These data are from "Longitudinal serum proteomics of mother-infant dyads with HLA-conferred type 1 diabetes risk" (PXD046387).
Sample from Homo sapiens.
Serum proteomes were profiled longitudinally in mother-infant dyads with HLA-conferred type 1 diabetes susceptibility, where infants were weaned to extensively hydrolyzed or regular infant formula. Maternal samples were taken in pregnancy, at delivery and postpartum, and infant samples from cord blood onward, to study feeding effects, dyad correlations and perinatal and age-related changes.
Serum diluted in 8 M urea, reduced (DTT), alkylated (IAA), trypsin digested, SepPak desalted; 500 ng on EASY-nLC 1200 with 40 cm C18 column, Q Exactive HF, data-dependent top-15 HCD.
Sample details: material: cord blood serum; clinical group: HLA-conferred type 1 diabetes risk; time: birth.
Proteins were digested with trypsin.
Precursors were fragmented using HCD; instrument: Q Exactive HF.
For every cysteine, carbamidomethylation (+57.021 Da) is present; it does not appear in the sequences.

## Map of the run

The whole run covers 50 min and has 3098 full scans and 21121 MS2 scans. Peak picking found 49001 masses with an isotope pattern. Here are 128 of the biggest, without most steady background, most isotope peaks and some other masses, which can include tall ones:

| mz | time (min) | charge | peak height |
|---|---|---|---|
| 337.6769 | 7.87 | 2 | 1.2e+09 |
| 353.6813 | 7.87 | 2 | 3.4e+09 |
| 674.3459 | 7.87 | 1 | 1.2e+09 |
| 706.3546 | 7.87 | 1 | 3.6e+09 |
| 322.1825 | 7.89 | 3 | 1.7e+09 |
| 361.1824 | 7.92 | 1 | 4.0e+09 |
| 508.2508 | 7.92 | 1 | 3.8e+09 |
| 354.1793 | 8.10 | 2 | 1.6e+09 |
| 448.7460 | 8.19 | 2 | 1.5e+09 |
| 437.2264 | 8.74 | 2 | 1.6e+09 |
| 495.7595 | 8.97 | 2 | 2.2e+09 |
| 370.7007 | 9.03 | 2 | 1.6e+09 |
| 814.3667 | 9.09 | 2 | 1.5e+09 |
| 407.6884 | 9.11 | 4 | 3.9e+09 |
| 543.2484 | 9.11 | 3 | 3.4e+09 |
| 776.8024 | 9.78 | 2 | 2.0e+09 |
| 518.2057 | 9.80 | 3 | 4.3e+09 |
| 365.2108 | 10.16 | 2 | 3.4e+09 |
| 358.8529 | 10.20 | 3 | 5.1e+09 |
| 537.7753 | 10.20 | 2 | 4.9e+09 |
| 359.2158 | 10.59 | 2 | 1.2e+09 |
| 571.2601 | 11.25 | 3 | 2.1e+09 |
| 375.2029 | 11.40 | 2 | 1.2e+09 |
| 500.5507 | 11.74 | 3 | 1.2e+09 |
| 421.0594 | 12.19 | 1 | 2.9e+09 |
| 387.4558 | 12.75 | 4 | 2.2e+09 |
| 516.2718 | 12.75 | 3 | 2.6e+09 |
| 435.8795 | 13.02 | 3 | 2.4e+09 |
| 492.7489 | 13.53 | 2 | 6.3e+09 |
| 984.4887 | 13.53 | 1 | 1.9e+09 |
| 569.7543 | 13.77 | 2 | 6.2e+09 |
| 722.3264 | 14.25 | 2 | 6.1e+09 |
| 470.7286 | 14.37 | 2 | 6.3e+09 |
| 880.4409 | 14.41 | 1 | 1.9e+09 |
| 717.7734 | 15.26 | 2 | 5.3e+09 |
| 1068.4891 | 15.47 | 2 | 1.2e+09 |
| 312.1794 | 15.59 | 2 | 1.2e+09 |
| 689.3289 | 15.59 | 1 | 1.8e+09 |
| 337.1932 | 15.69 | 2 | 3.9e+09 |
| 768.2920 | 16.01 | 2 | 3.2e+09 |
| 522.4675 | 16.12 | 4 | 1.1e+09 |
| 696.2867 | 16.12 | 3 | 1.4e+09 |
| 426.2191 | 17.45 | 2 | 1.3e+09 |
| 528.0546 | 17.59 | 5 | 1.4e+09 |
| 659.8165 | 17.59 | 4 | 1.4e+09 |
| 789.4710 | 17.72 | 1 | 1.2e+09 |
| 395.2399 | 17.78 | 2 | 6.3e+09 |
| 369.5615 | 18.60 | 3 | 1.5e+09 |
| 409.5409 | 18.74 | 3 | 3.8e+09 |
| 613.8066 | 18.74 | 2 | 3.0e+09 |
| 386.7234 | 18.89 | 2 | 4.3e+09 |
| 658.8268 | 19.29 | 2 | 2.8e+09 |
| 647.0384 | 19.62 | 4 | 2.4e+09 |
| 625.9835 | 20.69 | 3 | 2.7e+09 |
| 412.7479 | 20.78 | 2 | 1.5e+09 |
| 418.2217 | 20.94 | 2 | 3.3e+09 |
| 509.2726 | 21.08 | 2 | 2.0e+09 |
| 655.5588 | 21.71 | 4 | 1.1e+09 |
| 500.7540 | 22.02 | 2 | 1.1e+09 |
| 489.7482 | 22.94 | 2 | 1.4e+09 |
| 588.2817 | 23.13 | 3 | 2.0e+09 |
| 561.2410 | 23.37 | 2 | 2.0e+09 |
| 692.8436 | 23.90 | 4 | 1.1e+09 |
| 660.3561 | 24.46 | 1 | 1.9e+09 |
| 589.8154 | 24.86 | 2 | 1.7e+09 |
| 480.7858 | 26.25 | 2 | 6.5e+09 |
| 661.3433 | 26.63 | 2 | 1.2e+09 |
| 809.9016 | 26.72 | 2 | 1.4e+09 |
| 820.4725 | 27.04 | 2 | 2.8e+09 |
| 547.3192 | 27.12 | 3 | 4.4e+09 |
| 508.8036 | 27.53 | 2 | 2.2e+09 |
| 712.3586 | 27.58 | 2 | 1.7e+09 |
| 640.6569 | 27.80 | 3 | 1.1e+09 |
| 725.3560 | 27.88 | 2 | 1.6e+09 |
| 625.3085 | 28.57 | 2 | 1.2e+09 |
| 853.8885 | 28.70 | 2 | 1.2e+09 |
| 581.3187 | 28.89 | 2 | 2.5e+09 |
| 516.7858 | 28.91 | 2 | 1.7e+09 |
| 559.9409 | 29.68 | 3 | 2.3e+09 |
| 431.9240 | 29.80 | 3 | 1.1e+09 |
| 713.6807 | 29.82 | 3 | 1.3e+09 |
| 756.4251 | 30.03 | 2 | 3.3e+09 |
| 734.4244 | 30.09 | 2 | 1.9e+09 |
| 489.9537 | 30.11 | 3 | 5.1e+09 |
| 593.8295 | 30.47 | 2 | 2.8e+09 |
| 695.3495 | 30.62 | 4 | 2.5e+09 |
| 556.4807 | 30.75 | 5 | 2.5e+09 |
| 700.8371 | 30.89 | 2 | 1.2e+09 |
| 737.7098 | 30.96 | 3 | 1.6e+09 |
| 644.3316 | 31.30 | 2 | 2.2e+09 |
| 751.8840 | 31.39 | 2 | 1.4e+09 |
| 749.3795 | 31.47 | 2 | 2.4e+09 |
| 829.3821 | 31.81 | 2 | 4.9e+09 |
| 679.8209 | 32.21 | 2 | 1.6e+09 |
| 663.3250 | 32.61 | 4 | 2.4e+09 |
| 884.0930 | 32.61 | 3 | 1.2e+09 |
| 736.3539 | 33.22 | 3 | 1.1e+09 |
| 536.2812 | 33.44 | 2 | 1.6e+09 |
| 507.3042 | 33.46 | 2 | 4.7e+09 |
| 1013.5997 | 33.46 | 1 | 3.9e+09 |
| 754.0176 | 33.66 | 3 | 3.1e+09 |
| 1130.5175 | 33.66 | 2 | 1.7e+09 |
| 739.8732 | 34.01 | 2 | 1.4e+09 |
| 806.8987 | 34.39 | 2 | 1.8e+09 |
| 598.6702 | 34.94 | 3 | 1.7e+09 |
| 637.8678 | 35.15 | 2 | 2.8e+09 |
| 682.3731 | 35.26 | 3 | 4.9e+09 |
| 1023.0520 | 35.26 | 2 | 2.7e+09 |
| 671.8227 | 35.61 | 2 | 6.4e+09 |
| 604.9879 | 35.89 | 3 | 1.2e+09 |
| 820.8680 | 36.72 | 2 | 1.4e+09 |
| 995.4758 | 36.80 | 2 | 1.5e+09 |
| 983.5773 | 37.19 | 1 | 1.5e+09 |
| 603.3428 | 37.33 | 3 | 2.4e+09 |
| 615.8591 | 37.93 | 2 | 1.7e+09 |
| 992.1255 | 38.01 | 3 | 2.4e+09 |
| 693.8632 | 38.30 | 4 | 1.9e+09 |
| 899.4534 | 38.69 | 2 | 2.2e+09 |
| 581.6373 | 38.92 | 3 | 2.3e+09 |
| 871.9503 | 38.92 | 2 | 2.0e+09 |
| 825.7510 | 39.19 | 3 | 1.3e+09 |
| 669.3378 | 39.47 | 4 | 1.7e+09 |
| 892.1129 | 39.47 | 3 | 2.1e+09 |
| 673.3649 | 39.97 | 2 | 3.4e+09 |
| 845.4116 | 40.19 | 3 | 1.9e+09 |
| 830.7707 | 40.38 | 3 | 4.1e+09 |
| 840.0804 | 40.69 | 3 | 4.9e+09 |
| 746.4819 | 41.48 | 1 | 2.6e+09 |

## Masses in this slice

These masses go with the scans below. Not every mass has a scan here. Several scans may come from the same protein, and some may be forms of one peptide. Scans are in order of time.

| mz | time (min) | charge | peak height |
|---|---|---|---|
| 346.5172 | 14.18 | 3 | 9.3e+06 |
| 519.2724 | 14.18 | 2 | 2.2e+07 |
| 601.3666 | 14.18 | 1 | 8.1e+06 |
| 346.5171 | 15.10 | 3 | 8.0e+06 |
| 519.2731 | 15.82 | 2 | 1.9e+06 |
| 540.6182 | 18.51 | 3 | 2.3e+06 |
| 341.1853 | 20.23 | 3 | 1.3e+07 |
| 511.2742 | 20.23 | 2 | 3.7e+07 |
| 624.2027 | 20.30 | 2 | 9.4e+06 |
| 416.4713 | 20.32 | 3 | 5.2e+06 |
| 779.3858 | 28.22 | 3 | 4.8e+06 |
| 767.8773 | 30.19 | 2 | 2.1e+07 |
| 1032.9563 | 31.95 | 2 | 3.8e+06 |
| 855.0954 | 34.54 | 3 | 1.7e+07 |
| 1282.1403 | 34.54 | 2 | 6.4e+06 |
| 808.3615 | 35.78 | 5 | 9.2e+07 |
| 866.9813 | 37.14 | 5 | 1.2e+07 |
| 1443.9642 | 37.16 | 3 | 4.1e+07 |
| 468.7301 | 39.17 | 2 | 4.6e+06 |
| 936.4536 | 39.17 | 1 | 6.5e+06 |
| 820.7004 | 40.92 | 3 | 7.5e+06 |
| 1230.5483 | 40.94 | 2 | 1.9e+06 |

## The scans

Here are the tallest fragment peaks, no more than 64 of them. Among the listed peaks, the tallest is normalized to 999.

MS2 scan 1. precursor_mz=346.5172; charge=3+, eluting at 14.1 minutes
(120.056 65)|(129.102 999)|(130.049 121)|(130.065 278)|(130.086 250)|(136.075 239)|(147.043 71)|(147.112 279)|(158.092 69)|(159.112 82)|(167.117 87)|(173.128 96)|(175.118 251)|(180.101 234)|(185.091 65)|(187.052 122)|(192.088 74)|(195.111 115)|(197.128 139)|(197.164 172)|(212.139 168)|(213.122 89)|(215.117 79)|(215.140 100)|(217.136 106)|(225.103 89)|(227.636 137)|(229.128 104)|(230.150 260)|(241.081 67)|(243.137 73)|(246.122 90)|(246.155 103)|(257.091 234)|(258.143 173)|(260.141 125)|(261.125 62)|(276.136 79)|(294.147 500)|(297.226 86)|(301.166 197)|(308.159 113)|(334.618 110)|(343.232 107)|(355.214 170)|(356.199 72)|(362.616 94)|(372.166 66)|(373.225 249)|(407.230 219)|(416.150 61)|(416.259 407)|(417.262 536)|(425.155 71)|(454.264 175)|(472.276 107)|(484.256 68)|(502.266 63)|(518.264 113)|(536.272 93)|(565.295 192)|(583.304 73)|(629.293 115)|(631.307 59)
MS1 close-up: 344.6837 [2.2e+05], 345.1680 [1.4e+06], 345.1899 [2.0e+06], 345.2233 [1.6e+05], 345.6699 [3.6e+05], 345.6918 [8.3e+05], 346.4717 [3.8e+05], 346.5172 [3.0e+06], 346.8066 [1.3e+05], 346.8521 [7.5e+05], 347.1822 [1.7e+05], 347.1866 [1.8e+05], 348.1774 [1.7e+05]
First choice: KMLEEIM[+15.9949]K, 0.99
Protein: Fibrinogen gamma chain (FGG, P02679)
Peak annotations:
- 129.102: y1-18
- 294.147: y2
- 147.112: y1
- 230.150: y2-64
- 130.086: y1-17
- 373.225: b3
- 407.230: y3
- 355.214: b3-18
- 260.141: b2
- 518.264: y4-18
- 472.276: y4-64
- 343.232: y3-64
- 536.272: y4
- 276.136: y2-18
- 356.199: b3-17
- 484.256: b4-18
- 502.266: b4
- 631.307: b5

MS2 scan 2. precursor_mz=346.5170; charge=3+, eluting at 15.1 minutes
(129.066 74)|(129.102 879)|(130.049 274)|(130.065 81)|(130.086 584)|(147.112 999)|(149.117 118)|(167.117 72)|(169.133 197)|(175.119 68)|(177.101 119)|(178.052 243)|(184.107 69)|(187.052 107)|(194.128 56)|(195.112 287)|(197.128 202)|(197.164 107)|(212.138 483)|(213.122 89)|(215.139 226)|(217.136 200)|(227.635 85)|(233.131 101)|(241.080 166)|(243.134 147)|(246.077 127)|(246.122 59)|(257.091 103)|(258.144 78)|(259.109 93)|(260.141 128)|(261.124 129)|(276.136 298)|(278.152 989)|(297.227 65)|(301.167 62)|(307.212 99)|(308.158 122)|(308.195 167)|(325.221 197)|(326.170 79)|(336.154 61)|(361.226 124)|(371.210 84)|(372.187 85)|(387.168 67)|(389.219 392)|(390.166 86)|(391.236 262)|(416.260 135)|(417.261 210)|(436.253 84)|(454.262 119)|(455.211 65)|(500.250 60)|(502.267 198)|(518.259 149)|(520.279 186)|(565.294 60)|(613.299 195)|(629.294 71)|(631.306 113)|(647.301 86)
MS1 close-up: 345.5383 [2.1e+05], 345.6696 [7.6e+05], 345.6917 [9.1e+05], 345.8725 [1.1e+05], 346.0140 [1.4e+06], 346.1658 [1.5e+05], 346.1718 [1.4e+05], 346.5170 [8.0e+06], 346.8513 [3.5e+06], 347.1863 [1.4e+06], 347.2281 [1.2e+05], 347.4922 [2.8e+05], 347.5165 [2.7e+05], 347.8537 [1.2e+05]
First choice: KM[+15.9949]LEEIMK, 0.99
Protein: Fibrinogen gamma chain (FGG, P02679)
Peak annotations:
- 147.112: y1
- 278.152: y2
- 129.102: y1-18
- 130.086: y1-17
- 212.138: b2-64
- 389.219: b3
- 276.136: b2
- 195.112: b3^2
- 391.236: y3
- 215.139: int LE-28
- 502.267: y4-18
- 325.221: b3-64
- 520.279: y4
- 518.259: b4
- 243.134: int LE
- 261.124: y2-17
- 260.141: y2-18
- 361.226: a3
- 454.262: b4-64
- 631.306: y5-18
- 259.109: b2-17
- 390.166: int M[+15.9949]LE
- 647.301: b5
- 372.187: b6-17^2
- 371.210: b3-18
- 629.294: b5-18
- 500.250: b4-18

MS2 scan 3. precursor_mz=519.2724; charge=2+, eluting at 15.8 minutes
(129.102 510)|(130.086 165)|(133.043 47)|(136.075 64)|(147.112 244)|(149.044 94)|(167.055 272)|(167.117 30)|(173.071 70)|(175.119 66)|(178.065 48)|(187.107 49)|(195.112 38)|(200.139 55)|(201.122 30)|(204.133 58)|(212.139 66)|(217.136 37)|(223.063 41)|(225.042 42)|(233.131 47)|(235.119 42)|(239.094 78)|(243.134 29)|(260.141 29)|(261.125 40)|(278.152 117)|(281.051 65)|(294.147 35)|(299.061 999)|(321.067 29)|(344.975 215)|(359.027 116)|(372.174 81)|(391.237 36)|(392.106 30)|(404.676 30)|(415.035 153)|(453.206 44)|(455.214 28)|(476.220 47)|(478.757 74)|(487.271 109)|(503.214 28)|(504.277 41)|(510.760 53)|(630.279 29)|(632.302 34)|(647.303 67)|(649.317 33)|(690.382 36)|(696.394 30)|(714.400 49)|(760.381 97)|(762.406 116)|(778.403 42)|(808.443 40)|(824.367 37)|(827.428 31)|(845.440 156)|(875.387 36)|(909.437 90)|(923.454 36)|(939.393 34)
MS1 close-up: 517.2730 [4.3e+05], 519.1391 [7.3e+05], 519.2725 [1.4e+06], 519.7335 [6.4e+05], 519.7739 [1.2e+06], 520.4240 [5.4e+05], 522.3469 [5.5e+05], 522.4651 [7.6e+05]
The same neutral mass as scan 2, at another charge. The peaks in common include scan 2's b5, y1, y2 and y3.
First choice: KM[+15.9949]LEEIMK, 0.99
Protein: Fibrinogen gamma chain (FGG, P02679)
Peak annotations:
- 129.102: y1-18
- 147.112: y1
- 130.086: y1-17
- 845.440: y7-64
- 278.152: y2
- 762.406: y6
- 487.271: precursor-64^2
- 760.381: b6
- 909.437: y7
- 647.303: b5
- 212.139: b2-64
- 510.760: precursor-17^2
- 261.125: y2-17
- 391.237: y3
- 632.302: y5-17
- 649.317: y5
- 827.428: b7-64
- 696.394: b6-64
- 260.141: y2-18
- 630.279: b5-17
- 455.214: y7^2

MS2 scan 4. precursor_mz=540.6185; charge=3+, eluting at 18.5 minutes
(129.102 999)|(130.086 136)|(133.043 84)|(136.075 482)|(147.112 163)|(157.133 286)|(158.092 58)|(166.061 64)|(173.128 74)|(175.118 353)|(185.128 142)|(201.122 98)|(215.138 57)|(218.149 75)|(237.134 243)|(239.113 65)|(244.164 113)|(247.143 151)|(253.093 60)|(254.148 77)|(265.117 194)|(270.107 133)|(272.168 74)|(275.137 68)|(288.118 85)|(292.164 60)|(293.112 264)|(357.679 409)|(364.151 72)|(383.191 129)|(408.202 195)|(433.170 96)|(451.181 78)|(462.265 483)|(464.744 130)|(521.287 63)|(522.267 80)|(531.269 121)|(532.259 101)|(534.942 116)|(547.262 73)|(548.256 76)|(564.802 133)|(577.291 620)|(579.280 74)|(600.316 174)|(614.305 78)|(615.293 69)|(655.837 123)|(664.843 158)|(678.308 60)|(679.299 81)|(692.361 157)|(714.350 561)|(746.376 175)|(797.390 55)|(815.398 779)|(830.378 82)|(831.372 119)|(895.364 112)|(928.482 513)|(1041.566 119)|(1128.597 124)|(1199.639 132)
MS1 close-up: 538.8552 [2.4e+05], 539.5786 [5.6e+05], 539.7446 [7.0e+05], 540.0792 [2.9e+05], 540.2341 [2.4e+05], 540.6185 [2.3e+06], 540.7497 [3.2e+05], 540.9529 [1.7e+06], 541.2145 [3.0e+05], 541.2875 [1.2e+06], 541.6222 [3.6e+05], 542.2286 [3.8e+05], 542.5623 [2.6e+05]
First choice: KYEASILTHDSSIR, 0.99
Protein: Fibrinogen gamma chain (FGG, P02679)
Peak annotations:
- 815.398: y7
- 577.291: y5
- 714.350: y6
- 928.482: y8
- 462.265: y4
- 136.075: immonium Y
- 357.679: y6^2
- 175.118: y1
- 293.112: int YE
- 408.202: y7^2
- 265.117: int YE-28
- 746.376: y13^2
- 600.316: y11^2
- 664.843: y12^2
- 692.361: b6
- 270.107: int EAS-18
- 564.802: y10^2
- 1199.639: y11
- 464.744: y8^2
- 1128.597: y10
- 655.837: y12-18^2
- 1041.566: y9
- 534.942: precursor-17^3
- 201.122: int SI
- 288.118: int EAS
- 451.181: int YEAS
- 614.305: b11-18^2
- 579.280: b5
- 173.128: int SI-28
- 364.151: int YEA
- 275.137: b2-17
- 239.113: int TH
- 521.287: y9^2
- 253.093: int HD
- 292.164: b2
- 158.092: y1-17
- 215.138: int LT
- 797.390: y7-18

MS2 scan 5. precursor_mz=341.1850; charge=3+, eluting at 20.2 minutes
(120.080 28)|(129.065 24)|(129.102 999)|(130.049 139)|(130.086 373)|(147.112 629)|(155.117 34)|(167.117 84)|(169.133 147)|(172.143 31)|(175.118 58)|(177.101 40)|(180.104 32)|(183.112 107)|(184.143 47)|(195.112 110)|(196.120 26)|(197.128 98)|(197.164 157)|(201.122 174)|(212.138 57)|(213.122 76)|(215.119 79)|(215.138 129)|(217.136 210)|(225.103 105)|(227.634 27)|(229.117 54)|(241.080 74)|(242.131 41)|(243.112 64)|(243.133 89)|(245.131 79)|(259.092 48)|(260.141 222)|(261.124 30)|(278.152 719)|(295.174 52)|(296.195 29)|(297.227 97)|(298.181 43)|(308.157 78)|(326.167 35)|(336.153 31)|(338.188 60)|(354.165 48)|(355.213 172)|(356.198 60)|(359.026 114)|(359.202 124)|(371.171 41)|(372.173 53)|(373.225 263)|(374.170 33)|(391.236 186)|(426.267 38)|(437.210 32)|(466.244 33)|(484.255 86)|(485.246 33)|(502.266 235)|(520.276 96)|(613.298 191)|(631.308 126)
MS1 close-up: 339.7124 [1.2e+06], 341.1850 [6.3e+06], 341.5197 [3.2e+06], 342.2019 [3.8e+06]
Relative to scan 2, the neutral mass is about 16.00 Da lighter. Shared peaks include scan 2's y1, y2, y3 and y4. Moved by the same mass: that scan's b2 to 260.141, b3 to 373.225, b4 to 502.266, b5 to 631.308.
First choice: KMLEEIMK, 0.99
Protein: Fibrinogen gamma chain (FGG, P02679)
Peak annotations:
- 129.102: y1-18
- 278.152: y2
- 147.112: y1
- 130.086: y1-17
- 373.225: b3
- 502.266: b4
- 260.141: b2
- 217.136: int ML-28
- 613.298: b5-18
- 391.236: y3
- 355.213: b3-18
- 215.138: int LE-28
- 631.308: b5
- 520.276: y4
- 243.133: int LE
- 484.255: b4-18
- 245.131: int ML
- 241.080: int EE-18
- 243.112: b2-17
- 356.198: b3-17
- 372.173: int LEE
- 259.092: int EE
- 354.165: int LEE-18
- 242.131: b2-18
- 374.170: int MLE
- 261.124: y2-17
- 196.120: y3^2

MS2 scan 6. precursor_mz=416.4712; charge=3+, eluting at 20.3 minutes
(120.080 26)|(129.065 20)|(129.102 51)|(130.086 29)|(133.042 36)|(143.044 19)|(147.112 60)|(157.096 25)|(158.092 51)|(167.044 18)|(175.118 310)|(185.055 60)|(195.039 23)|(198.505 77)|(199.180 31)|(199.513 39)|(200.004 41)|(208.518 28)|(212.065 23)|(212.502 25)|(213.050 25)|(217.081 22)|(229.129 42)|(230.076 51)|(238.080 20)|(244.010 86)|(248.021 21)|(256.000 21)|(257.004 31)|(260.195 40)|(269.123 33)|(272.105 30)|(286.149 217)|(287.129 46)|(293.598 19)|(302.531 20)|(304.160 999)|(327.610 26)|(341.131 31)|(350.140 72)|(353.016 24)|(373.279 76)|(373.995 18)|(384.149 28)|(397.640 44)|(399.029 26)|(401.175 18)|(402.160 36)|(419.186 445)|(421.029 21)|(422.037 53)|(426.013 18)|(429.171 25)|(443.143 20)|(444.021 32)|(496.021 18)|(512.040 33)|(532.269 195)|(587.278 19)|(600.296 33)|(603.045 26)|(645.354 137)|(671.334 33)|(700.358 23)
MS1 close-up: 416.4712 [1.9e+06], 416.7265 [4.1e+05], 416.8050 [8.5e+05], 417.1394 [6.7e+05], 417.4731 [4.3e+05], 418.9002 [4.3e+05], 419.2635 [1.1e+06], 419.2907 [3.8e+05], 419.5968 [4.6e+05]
First choice: DNCCILDER plus an iron(III) ion in place of three protons (+52.911 Da), site not determined, 0.90
Protein: Fibrinogen gamma chain (FGG, P02679)
Peak annotations:
- 304.160: y2
- 419.186: y3
- 175.118: y1
- 286.149: y2-18
- 532.269: y4
- 645.354: y5
- 158.092: y1-17
- 402.160: y3-17
- 133.042: immonium C(cam)
- 603.045: b4
- 401.175: y3-18

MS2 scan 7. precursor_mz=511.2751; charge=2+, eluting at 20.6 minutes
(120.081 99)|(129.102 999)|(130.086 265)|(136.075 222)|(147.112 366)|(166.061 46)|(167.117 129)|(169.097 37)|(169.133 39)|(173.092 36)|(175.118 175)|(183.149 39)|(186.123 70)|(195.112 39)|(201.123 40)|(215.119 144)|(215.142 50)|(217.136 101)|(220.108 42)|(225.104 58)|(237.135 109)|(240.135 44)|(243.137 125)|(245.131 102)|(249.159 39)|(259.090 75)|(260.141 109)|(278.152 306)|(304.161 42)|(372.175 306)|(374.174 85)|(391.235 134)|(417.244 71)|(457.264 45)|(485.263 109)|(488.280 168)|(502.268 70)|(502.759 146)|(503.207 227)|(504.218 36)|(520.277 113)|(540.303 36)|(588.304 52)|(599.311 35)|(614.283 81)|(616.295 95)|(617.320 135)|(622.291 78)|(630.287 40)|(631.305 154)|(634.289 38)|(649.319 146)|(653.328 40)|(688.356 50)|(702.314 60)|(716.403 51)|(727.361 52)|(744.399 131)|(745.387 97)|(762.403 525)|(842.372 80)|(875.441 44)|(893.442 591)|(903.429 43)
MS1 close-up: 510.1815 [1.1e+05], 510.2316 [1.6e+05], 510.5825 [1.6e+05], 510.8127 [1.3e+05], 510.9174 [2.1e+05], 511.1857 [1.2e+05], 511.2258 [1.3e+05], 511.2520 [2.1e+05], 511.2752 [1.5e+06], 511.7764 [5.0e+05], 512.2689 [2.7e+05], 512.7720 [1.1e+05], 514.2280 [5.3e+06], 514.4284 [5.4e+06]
Same neutral mass as scan 5, in a different charge state and at about the same time. Recurring here: scan 5's b2, b4, b5, y1, y2, y3 and y4.
First choice: KMLEEIMK, 0.99
Protein: Fibrinogen gamma chain (FGG, P02679)
Peak annotations:
- 129.102: y1-18
- 893.442: y7
- 762.403: y6
- 147.112: y1
- 278.152: y2
- 372.175: int LEE
- 130.086: y1-17
- 631.305: b5
- 649.319: y5
- 502.759: precursor-17^2
- 391.235: y3
- 744.399: b6
- 520.277: y4
- 260.141: b2
- 245.131: int ML
- 217.136: int ML-28
- 374.174: int MLE
- 614.283: b5-17
- 259.090: int EE
- 502.268: b4
- 727.361: b6-17

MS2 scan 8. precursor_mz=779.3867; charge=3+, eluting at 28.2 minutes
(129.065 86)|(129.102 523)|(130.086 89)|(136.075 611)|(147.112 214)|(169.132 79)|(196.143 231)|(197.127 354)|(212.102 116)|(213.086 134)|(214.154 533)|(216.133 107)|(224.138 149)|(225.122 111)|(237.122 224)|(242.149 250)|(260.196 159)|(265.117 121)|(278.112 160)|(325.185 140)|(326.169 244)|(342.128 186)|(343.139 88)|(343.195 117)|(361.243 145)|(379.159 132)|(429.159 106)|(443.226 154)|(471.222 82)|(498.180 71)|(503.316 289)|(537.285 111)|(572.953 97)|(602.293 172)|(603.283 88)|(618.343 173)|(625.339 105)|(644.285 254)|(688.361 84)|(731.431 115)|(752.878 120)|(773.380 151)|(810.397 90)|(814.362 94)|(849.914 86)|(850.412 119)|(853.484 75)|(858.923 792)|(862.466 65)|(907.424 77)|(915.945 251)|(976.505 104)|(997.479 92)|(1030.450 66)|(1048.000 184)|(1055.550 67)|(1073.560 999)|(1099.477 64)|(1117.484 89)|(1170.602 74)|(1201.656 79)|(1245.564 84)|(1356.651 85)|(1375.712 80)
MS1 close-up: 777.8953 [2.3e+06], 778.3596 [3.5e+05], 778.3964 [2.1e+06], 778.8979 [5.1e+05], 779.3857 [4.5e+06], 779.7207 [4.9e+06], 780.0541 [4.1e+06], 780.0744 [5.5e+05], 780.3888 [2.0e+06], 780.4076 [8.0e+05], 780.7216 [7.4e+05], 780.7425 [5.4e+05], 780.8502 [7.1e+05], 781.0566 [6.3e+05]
First choice: QLTYNPDESSKPNMIDAATLK, 0.99
Protein: Fibrinogen gamma chain (FGG, P02679)
Peak annotations:
- 1073.560: y10
- 858.923: y16^2
- 136.075: immonium Y
- 214.154: a2
- 129.102: y1-18
- 503.316: y5
- 644.285: int PDESSK
- 915.945: y17^2
- 242.149: b2
- 326.169: b3-17
- 237.122: int TY-28
- 147.112: y1
- 342.128: int PDE
- 1048.000: y19^2
- 618.343: y6
- 602.293: b5-18
- 278.112: int YN
- 260.196: y2
- 773.380: precursor-18^3
- 224.138: b2-18
- 361.243: y3
- 325.185: b3-18
- 213.086: int PD
- 379.159: int TYN
- 265.117: int TY
- 752.878: y14^2
- 850.412: y16-17^2
- 343.195: b3
- 212.102: int NP
- 731.431: y7
- 225.122: b2-17
- 537.285: y10^2
- 216.133: int SK
- 429.159: int PDES
- 976.505: y9
- 814.362: b7-18
- 997.479: y18^2
- 810.397: y15^2
- 130.086: y1-17
- 1117.484: b10-18
- 343.139: int PNM
- 849.914: y16-18^2
- 688.361: y13^2
- 1245.564: b11-18
- 1375.712: y13
- 1201.656: y11
- 907.424: y17-17^2
- 1055.550: y10-18
- 1030.450: b9-18
- 862.466: y8

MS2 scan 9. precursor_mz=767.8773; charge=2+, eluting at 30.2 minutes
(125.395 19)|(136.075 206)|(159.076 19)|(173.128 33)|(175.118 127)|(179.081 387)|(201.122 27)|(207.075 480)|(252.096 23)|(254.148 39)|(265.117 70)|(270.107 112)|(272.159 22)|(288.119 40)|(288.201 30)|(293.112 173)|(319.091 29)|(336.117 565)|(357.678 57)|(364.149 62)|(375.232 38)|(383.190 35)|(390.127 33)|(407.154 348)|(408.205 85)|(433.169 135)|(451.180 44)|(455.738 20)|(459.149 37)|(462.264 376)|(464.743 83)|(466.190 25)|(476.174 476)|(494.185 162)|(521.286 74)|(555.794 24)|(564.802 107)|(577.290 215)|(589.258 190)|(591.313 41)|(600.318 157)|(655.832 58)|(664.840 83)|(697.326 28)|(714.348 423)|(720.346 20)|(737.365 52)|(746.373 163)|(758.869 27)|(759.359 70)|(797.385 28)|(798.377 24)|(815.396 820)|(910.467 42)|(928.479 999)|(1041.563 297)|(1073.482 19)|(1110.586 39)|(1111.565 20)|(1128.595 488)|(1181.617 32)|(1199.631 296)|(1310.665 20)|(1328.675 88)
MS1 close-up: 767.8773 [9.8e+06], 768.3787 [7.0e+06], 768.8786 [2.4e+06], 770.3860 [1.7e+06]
Compared with scan 4, the neutral mass is about 85.09 Da lighter. Shared peaks include that scan's y8^2, y9, y9^2, y10, y10^2, y11, y11^2 and y12^2. Shifted by that mass: scan 4's b2 to 207.075 (b1 here), b5 to 494.185 (b4 here).
First choice: [+43.0058]-YEASILTHDSSIR, 0.90
Protein: Fibrinogen gamma chain (FGG, P02679)
Peak annotations:
- 928.479: y8
- 815.396: y7
- 336.117: b2
- 1128.595: y10
- 207.075: b1
- 476.174: b4-18
- 714.348: y6
- 179.081: a1
- 462.264: y4
- 407.154: b3
- 1041.563: y9
- 1199.631: y11
- 577.290: y5
- 136.075: immonium Y
- 589.258: b5-18
- 494.185: b4
- 600.318: y11^2
- 175.118: y1
- 270.107: int EAS-18
- 564.802: y10^2
- 1328.675: y12
- 408.205: y7^2
- 664.840: y12^2
- 464.743: y8^2
- 521.286: y9^2
- 759.359: precursor-17^2
- 655.832: y12-18^2
- 357.678: y6^2
- 910.467: y8-18
- 591.313: y11-18^2
- 288.119: int EAS
- 254.148: int ASI-18
- 1110.586: y10-18
- 375.232: y3
- 173.128: int SI-28
- 1181.617: y11-18
- 288.201: y2
- 797.385: y7-18
- 697.326: y6-17
- 758.869: precursor-18^2
- 201.122: int SI
- 466.190: a4
- 798.377: y7-17
- 555.794: y10-18^2
- 272.159: int ASI
- 455.738: y8-18^2
- 720.346: b6
- 1310.665: y12-18
- 1111.565: y10-17
- 159.076: int AS
- 1073.482: b9

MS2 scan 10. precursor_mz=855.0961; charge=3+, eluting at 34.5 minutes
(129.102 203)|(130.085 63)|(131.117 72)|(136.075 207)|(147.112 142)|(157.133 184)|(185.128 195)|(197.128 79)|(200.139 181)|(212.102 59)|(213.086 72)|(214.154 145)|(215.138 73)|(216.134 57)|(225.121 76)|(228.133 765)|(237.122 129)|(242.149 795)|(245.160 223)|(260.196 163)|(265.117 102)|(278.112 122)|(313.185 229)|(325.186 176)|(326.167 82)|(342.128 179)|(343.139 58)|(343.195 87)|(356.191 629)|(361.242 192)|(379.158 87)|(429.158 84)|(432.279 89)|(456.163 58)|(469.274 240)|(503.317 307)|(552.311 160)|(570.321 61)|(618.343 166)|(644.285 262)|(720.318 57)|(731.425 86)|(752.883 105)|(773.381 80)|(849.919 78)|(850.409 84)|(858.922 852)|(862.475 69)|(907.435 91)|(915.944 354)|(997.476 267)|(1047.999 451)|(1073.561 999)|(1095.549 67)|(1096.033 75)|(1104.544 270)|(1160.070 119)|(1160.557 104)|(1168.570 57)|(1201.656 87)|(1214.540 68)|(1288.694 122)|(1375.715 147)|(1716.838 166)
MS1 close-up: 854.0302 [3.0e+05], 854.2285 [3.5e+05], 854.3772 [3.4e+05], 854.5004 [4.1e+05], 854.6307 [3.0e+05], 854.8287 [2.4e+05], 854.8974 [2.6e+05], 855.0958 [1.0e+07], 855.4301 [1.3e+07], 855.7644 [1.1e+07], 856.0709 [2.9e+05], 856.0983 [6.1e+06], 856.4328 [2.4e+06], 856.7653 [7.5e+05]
Relative to scan 8, this peptide measures about 227.13 Da heavier. Recurring here: scan 8's y10, y11, y13, y14^2, y16^2, y17^2, y18^2 and y19^2. Shifted by that mass: that scan's b2 to 469.274 (b4 here), b3 to 570.321 (b5 here).
First choice: [+43.0058]-AIQLTYNPDESSKPNMIDAATLK, 0.85
Protein: Fibrinogen gamma chain (FGG, P02679)
Peak annotations:
- 1073.561: y10
- 858.922: y16^2
- 242.149: int IQ
- 228.133: b2
- 356.191: b3
- 1047.999: y19^2
- 915.944: y17^2
- 503.317: y5
- 1104.544: y20^2
- 997.476: y18^2
- 644.285: int PDESSK
- 469.274: b4
- 313.185: int SKP
- 136.075: immonium Y
- 129.102: y1-18
- 361.242: y3
- 200.139: a2
- 342.128: int PDE
- 325.186: int QLT-18
- 1716.838: y16
- 618.343: y6
- 260.196: y2
- 552.311: b5-18
- 1375.715: y13
- 214.154: int IQ-28
- 147.112: y1
- 237.122: int TY-28
- 1288.694: y12
- 278.112: int YN
- 752.883: y14^2
- 265.117: int TY
- 907.435: y17-17^2
- 432.279: y4
- 1201.656: y11
- 379.158: int TYN
- 343.195: int QLT
- 731.425: y7
- 850.409: y16-17^2
- 429.158: int PDES
- 197.128: int LT-18
- 849.919: y16-18^2
- 1096.033: y20-17^2
- 215.138: int LT
- 213.086: int PD
- 130.085: y1-17
- 570.321: b5
- 212.102: int NP
- 343.139: int PNM
- 216.134: int SK
- 1168.570: y21^2

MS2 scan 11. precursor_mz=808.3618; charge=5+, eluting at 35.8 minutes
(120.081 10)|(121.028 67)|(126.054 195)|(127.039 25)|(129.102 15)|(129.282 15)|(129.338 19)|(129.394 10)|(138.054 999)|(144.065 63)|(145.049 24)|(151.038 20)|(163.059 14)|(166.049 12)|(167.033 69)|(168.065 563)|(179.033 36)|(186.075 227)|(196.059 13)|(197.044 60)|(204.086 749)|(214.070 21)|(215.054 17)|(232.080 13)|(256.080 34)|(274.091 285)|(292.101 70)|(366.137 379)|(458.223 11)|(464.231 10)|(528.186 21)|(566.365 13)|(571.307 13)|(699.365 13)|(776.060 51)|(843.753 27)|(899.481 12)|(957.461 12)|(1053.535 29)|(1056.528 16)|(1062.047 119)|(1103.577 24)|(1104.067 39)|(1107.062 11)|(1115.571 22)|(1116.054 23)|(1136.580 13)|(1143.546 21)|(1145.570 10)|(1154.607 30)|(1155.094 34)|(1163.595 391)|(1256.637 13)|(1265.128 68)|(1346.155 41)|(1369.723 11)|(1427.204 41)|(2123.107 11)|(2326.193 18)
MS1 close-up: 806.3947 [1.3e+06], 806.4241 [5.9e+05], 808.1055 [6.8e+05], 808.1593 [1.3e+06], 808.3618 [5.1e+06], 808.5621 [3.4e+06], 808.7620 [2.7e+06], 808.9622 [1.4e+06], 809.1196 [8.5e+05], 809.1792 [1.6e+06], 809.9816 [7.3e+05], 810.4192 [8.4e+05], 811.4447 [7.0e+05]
First choice: VDKDLQSLEDILHQVEN[+1913.6770]K isolated at M+1, 0.90
Protein: Fibrinogen gamma chain (FGG, P02679)
Peak annotations:
- 138.054: HexNAc fragment
- 204.086: HexNAc
- 168.065: HexNAc-2H2O
- 1163.595: Y1^2
- 366.137: HexHexNAc
- 274.091: NeuAc-H2O
- 186.075: HexNAc-H2O
- 1062.047: Y0^2
- 292.101: NeuAc
- 1265.128: Y2^2
- 144.065: HexNAc fragment
- 776.060: Y1^3
- 1346.155: Y3^2
- 843.753: Y2^3
- 528.186: Hex2HexNAc
- 1143.546: b10
- 129.102: y1-18
- 699.365: b6
- 1256.637: b11
- 571.307: b5
- 899.481: b8
- 1369.723: b12
- 458.223: b4
- 2123.107: Y0

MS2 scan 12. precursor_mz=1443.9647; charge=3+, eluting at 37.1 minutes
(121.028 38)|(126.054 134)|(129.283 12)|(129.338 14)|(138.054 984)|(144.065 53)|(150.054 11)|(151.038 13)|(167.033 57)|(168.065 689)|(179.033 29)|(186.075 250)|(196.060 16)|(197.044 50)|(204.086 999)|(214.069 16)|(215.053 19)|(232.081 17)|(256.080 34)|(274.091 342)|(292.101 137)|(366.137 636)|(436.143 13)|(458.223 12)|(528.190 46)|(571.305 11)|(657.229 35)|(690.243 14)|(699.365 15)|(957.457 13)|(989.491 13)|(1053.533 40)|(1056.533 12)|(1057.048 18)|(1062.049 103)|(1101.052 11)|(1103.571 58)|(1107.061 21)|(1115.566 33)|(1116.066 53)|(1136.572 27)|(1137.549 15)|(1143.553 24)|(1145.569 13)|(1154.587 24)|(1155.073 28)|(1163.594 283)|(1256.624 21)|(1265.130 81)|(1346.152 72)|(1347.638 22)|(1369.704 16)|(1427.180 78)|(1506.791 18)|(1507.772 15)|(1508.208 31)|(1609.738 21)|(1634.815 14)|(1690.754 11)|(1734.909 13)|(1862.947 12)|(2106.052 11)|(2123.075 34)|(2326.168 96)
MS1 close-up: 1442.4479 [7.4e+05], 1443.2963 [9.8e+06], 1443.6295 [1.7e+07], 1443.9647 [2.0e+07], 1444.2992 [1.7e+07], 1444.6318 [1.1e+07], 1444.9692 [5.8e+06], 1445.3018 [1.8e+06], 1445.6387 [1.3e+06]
First choice: VDKDLQSLEDILHQVEN[+2204.7724]K isolated at M+2, 0.90
Protein: Fibrinogen gamma chain (FGG, P02679)
Peak annotations:
- 204.086: HexNAc
- 138.054: HexNAc fragment
- 168.065: HexNAc-2H2O
- 366.137: HexHexNAc
- 274.091: NeuAc-H2O
- 1163.594: Y1^2
- 186.075: HexNAc-H2O
- 292.101: NeuAc
- 1062.049: Y0^2
- 2326.168: Y1
- 1265.130: Y2^2
- 1427.180: Y4^2
- 1346.152: Y3^2
- 144.065: HexNAc fragment
- 528.190: Hex2HexNAc
- 657.229: HexHexNAcNeuAc
- 2123.075: Y0
- 1508.208: Y5^2
- 1143.553: b10
- 1256.624: b11
- 1506.791: b13
- 1369.704: b12
- 699.365: b6
- 1634.815: b14
- 458.223: b4
- 1862.947: b16
- 571.305: b5

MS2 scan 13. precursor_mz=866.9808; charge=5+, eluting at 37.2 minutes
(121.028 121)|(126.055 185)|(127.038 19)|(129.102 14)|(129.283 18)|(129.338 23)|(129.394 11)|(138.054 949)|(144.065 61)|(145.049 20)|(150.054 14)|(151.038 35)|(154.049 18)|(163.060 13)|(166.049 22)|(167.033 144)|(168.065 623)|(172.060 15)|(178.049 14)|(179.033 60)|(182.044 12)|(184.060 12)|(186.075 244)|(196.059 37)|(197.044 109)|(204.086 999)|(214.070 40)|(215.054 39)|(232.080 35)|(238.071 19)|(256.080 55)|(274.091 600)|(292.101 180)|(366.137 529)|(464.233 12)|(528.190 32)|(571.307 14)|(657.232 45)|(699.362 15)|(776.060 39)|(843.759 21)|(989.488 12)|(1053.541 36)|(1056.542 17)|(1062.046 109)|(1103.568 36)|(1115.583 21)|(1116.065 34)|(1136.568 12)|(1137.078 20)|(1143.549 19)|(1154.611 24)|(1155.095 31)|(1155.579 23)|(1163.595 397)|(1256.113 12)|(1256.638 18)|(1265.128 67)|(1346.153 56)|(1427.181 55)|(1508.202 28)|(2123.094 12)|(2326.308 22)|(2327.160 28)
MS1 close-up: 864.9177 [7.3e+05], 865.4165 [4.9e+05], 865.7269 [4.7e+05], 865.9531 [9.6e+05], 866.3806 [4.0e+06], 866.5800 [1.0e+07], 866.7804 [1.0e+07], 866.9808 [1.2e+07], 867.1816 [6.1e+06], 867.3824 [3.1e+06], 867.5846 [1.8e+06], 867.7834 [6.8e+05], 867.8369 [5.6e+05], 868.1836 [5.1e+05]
First choice: VDKDLQSLEDILHQVENK with an N-glycan of about 2206 Da, composition not settled, taking the precursor as the M+2 isotope peak, 0.90
Protein: Fibrinogen gamma chain (FGG, P02679)
Peak annotations:
- 204.086: HexNAc
- 138.054: HexNAc fragment
- 168.065: HexNAc-2H2O
- 274.091: NeuAc-H2O
- 366.137: HexHexNAc
- 1163.595: Y1^2
- 186.075: HexNAc-H2O
- 292.101: NeuAc
- 1062.046: Y0^2
- 1265.128: Y2^2
- 144.065: HexNAc fragment
- 1346.153: Y3^2
- 1427.181: Y4^2
- 657.232: HexHexNAcNeuAc
- 776.060: Y1^3
- 528.190: Hex2HexNAc
- 1508.202: Y5^2
- 843.759: Y2^3
- 1143.549: b10
- 1256.638: b11
- 699.362: b6
- 571.307: b5
- 129.102: y1-18
- 2123.094: Y0

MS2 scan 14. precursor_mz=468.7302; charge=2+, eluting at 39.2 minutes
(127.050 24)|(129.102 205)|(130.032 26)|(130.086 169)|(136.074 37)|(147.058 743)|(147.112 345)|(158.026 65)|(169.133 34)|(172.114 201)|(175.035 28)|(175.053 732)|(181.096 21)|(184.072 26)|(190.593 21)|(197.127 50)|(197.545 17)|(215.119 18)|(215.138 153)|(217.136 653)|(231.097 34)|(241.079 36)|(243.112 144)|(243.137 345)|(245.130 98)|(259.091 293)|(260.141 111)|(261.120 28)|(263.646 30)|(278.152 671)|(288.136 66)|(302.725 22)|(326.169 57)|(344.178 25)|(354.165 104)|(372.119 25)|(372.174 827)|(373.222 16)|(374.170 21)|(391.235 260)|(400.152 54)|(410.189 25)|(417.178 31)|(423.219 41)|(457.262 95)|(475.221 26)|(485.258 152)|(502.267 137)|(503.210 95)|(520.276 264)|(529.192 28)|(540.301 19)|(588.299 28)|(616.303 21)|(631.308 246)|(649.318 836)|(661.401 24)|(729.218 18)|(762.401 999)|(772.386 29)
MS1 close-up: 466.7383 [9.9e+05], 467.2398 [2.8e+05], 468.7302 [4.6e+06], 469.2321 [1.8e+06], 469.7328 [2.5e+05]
Compared with scan 5, this peptide measures about 85.09 Da lighter. Shared peaks include scan 5's y1, y2, y3 and y4. Shifted by that mass: scan 5's b2 to 175.053 (b1 here), b3 to 288.136 (b2 here), b4 to 417.178 (b3 here).
First choice: [+43.0058]-MLEEIMK, 0.90
Protein: Fibrinogen gamma chain (FGG, P02679)
Peak annotations:
- 762.401: y6
- 649.318: y5
- 372.174: int LEE
- 147.058: a1
- 175.053: b1
- 278.152: y2
- 217.136: int IM-28
- 147.112: y1
- 259.091: int EE
- 520.276: y4
- 391.235: y3
- 631.308: y5-18
- 129.102: y1-18
- 130.086: y1-17
- 485.258: int LEEI
- 502.267: y4-18
- 260.141: a2
- 354.165: int LEE-18
- 245.130: int IM
- 503.210: int EEIM
- 288.136: b2
- 241.079: int EE-18
- 231.097: int EE-28
- 417.178: b3
- 374.170: int EIM
- 373.222: y3-18

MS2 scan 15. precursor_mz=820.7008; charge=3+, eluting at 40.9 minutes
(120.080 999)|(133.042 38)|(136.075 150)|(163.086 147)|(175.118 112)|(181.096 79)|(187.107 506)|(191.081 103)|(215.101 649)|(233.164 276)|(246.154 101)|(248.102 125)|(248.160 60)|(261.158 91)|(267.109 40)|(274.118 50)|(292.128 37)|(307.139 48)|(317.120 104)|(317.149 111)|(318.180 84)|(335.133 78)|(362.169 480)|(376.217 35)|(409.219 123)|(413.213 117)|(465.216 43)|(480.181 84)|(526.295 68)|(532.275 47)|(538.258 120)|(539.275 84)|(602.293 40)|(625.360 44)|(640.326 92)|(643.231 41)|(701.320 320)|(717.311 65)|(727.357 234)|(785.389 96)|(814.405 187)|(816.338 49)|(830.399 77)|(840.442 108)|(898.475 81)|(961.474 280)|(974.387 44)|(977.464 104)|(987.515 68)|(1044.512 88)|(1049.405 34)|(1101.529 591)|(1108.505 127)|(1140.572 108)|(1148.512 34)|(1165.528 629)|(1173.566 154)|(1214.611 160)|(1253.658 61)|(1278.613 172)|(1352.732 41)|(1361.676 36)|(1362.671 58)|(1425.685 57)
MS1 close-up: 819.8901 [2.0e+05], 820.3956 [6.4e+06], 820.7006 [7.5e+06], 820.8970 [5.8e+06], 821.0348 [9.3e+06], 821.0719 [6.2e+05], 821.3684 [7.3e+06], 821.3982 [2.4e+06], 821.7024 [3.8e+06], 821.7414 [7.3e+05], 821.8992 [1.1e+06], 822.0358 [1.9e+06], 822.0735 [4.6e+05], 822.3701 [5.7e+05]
First choice: [+43.0058]-FGSYCPTTCGIADFLSTYQTK, 0.90
Protein: Fibrinogen gamma chain (FGG, P02679)
Peak annotations:
- 120.080: immonium F
- 727.357: y6
- 1173.566: y10
- 136.075: immonium Y
- 163.086: a1
- 248.102: b2
- 840.442: y7
- 317.120: b3-18
- 191.081: b1
- 640.326: y5
- 539.275: y4
- 480.181: b4-18
- 335.133: b3
- 987.515: y8
- 248.160: y2
- 307.139: a3
- 133.042: immonium C(cam)
- 376.217: y3

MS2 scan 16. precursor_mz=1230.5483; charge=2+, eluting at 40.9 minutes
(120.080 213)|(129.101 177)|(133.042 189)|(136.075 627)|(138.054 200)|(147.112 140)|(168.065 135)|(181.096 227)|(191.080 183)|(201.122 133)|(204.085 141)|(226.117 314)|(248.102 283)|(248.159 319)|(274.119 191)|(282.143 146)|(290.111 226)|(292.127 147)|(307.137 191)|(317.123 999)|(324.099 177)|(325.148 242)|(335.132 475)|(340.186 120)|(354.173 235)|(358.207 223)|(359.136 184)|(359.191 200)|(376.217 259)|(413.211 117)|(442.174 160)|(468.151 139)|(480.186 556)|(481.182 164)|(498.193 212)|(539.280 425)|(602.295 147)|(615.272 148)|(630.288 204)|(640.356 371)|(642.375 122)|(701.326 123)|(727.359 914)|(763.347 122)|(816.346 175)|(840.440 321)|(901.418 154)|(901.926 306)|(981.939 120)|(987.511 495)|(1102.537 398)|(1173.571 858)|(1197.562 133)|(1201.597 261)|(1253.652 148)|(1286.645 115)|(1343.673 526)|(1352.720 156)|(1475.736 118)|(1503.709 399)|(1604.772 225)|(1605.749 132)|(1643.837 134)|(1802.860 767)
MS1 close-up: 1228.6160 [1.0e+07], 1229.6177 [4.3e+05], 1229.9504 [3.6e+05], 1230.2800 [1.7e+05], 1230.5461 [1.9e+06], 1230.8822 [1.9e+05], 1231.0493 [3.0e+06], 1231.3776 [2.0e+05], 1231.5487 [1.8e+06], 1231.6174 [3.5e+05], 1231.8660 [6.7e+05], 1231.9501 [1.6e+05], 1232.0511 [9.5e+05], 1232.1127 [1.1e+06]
Same neutral mass as scan 15, at another charge and at about the same time. Recurring here: that scan's b3, y2, y3, y4, y6, y7, y8 and y10.
First choice: [+43.0058]-FGSYCPTTCGIADFLSTYQTK, 0.85
Protein: Fibrinogen gamma chain (FGG, P02679)
Peak annotations:
- 317.123: b3-18
- 727.359: y6
- 1173.571: y10
- 1802.860: y16
- 136.075: immonium Y
- 480.186: b4-18
- 1343.673: y12
- 987.511: y8
- 335.132: b3
- 539.280: y4
- 1503.709: y13
- 1102.537: y9
- 840.440: y7
- 248.159: y2
- 901.926: y16^2
- 248.102: b2
- 376.217: y3
- 1604.772: y14
- 358.207: y3-18
- 120.080: immonium F
- 498.193: b4
- 630.288: int PTTCGI
- 359.191: y3-17
- 307.137: a3
- 133.042: immonium C(cam)
- 359.136: int CPT
- 191.080: b1
- 129.101: y1-18
- 324.099: int YC
- 292.127: int YQ
- 147.112: y1
- 468.151: int GSYC
- 201.122: int LS
- 981.939: y17^2
- 1286.645: y11

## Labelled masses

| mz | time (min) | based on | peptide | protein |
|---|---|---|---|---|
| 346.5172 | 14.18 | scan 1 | KMLEEIM[+15.9949]K | FGG |
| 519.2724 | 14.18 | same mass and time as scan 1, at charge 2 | KMLEEIM[+15.9949]K | FGG |
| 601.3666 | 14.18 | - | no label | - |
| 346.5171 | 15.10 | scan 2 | KM[+15.9949]LEEIMK | FGG |
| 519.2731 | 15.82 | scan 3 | KM[+15.9949]LEEIMK | FGG |
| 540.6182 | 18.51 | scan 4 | KYEASILTHDSSIR | FGG |
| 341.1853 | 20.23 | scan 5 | KMLEEIMK | FGG |
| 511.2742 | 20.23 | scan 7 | KMLEEIMK | FGG |
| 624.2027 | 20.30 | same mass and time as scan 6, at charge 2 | DNCCILDER + an iron(III) ion in place of three protons (+52.911 Da) (site open) | FGG |
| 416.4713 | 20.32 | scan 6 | DNCCILDER with an iron(III) ion in place of three protons (+52.911 Da); the site is not settled | FGG |
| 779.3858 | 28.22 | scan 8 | QLTYNPDESSKPNMIDAATLK | FGG |
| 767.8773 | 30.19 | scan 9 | [+43.0058]-YEASILTHDSSIR | FGG |
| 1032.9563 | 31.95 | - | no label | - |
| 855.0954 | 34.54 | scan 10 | [+43.0058]-AIQLTYNPDESSKPNMIDAATLK | FGG |
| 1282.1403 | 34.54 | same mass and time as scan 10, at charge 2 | [+43.0058]-AIQLTYNPDESSKPNMIDAATLK | FGG |
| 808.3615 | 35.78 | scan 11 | VDKDLQSLEDILHQVEN[+1913.6770]K isolated at M+1 | FGG |
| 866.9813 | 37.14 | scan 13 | VDKDLQSLEDILHQVENK plus an N-glycan near 2206 Da; its composition is open, taking the precursor as the M+2 isotope peak | FGG |
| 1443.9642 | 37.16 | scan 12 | VDKDLQSLEDILHQVEN[+2204.7724]K isolated at M+2 | FGG |
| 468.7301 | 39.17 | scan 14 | [+43.0058]-MLEEIMK | FGG |
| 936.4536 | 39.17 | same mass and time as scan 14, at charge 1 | [+43.0058]-MLEEIMK | FGG |
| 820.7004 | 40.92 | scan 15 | [+43.0058]-FGSYCPTTCGIADFLSTYQTK | FGG |
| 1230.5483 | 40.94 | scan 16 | [+43.0058]-FGSYCPTTCGIADFLSTYQTK | FGG |

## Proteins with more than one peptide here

- Scans 1, 2, 3, 4, 5, 6, 7, 8, 9, 10, 11, 12, 13, 14, 15 and 16: 9 peptides of Fibrinogen gamma chain (FGG, P02679). These scans cover residues 32-79, 89-111 and 114-134 of its 453 residues.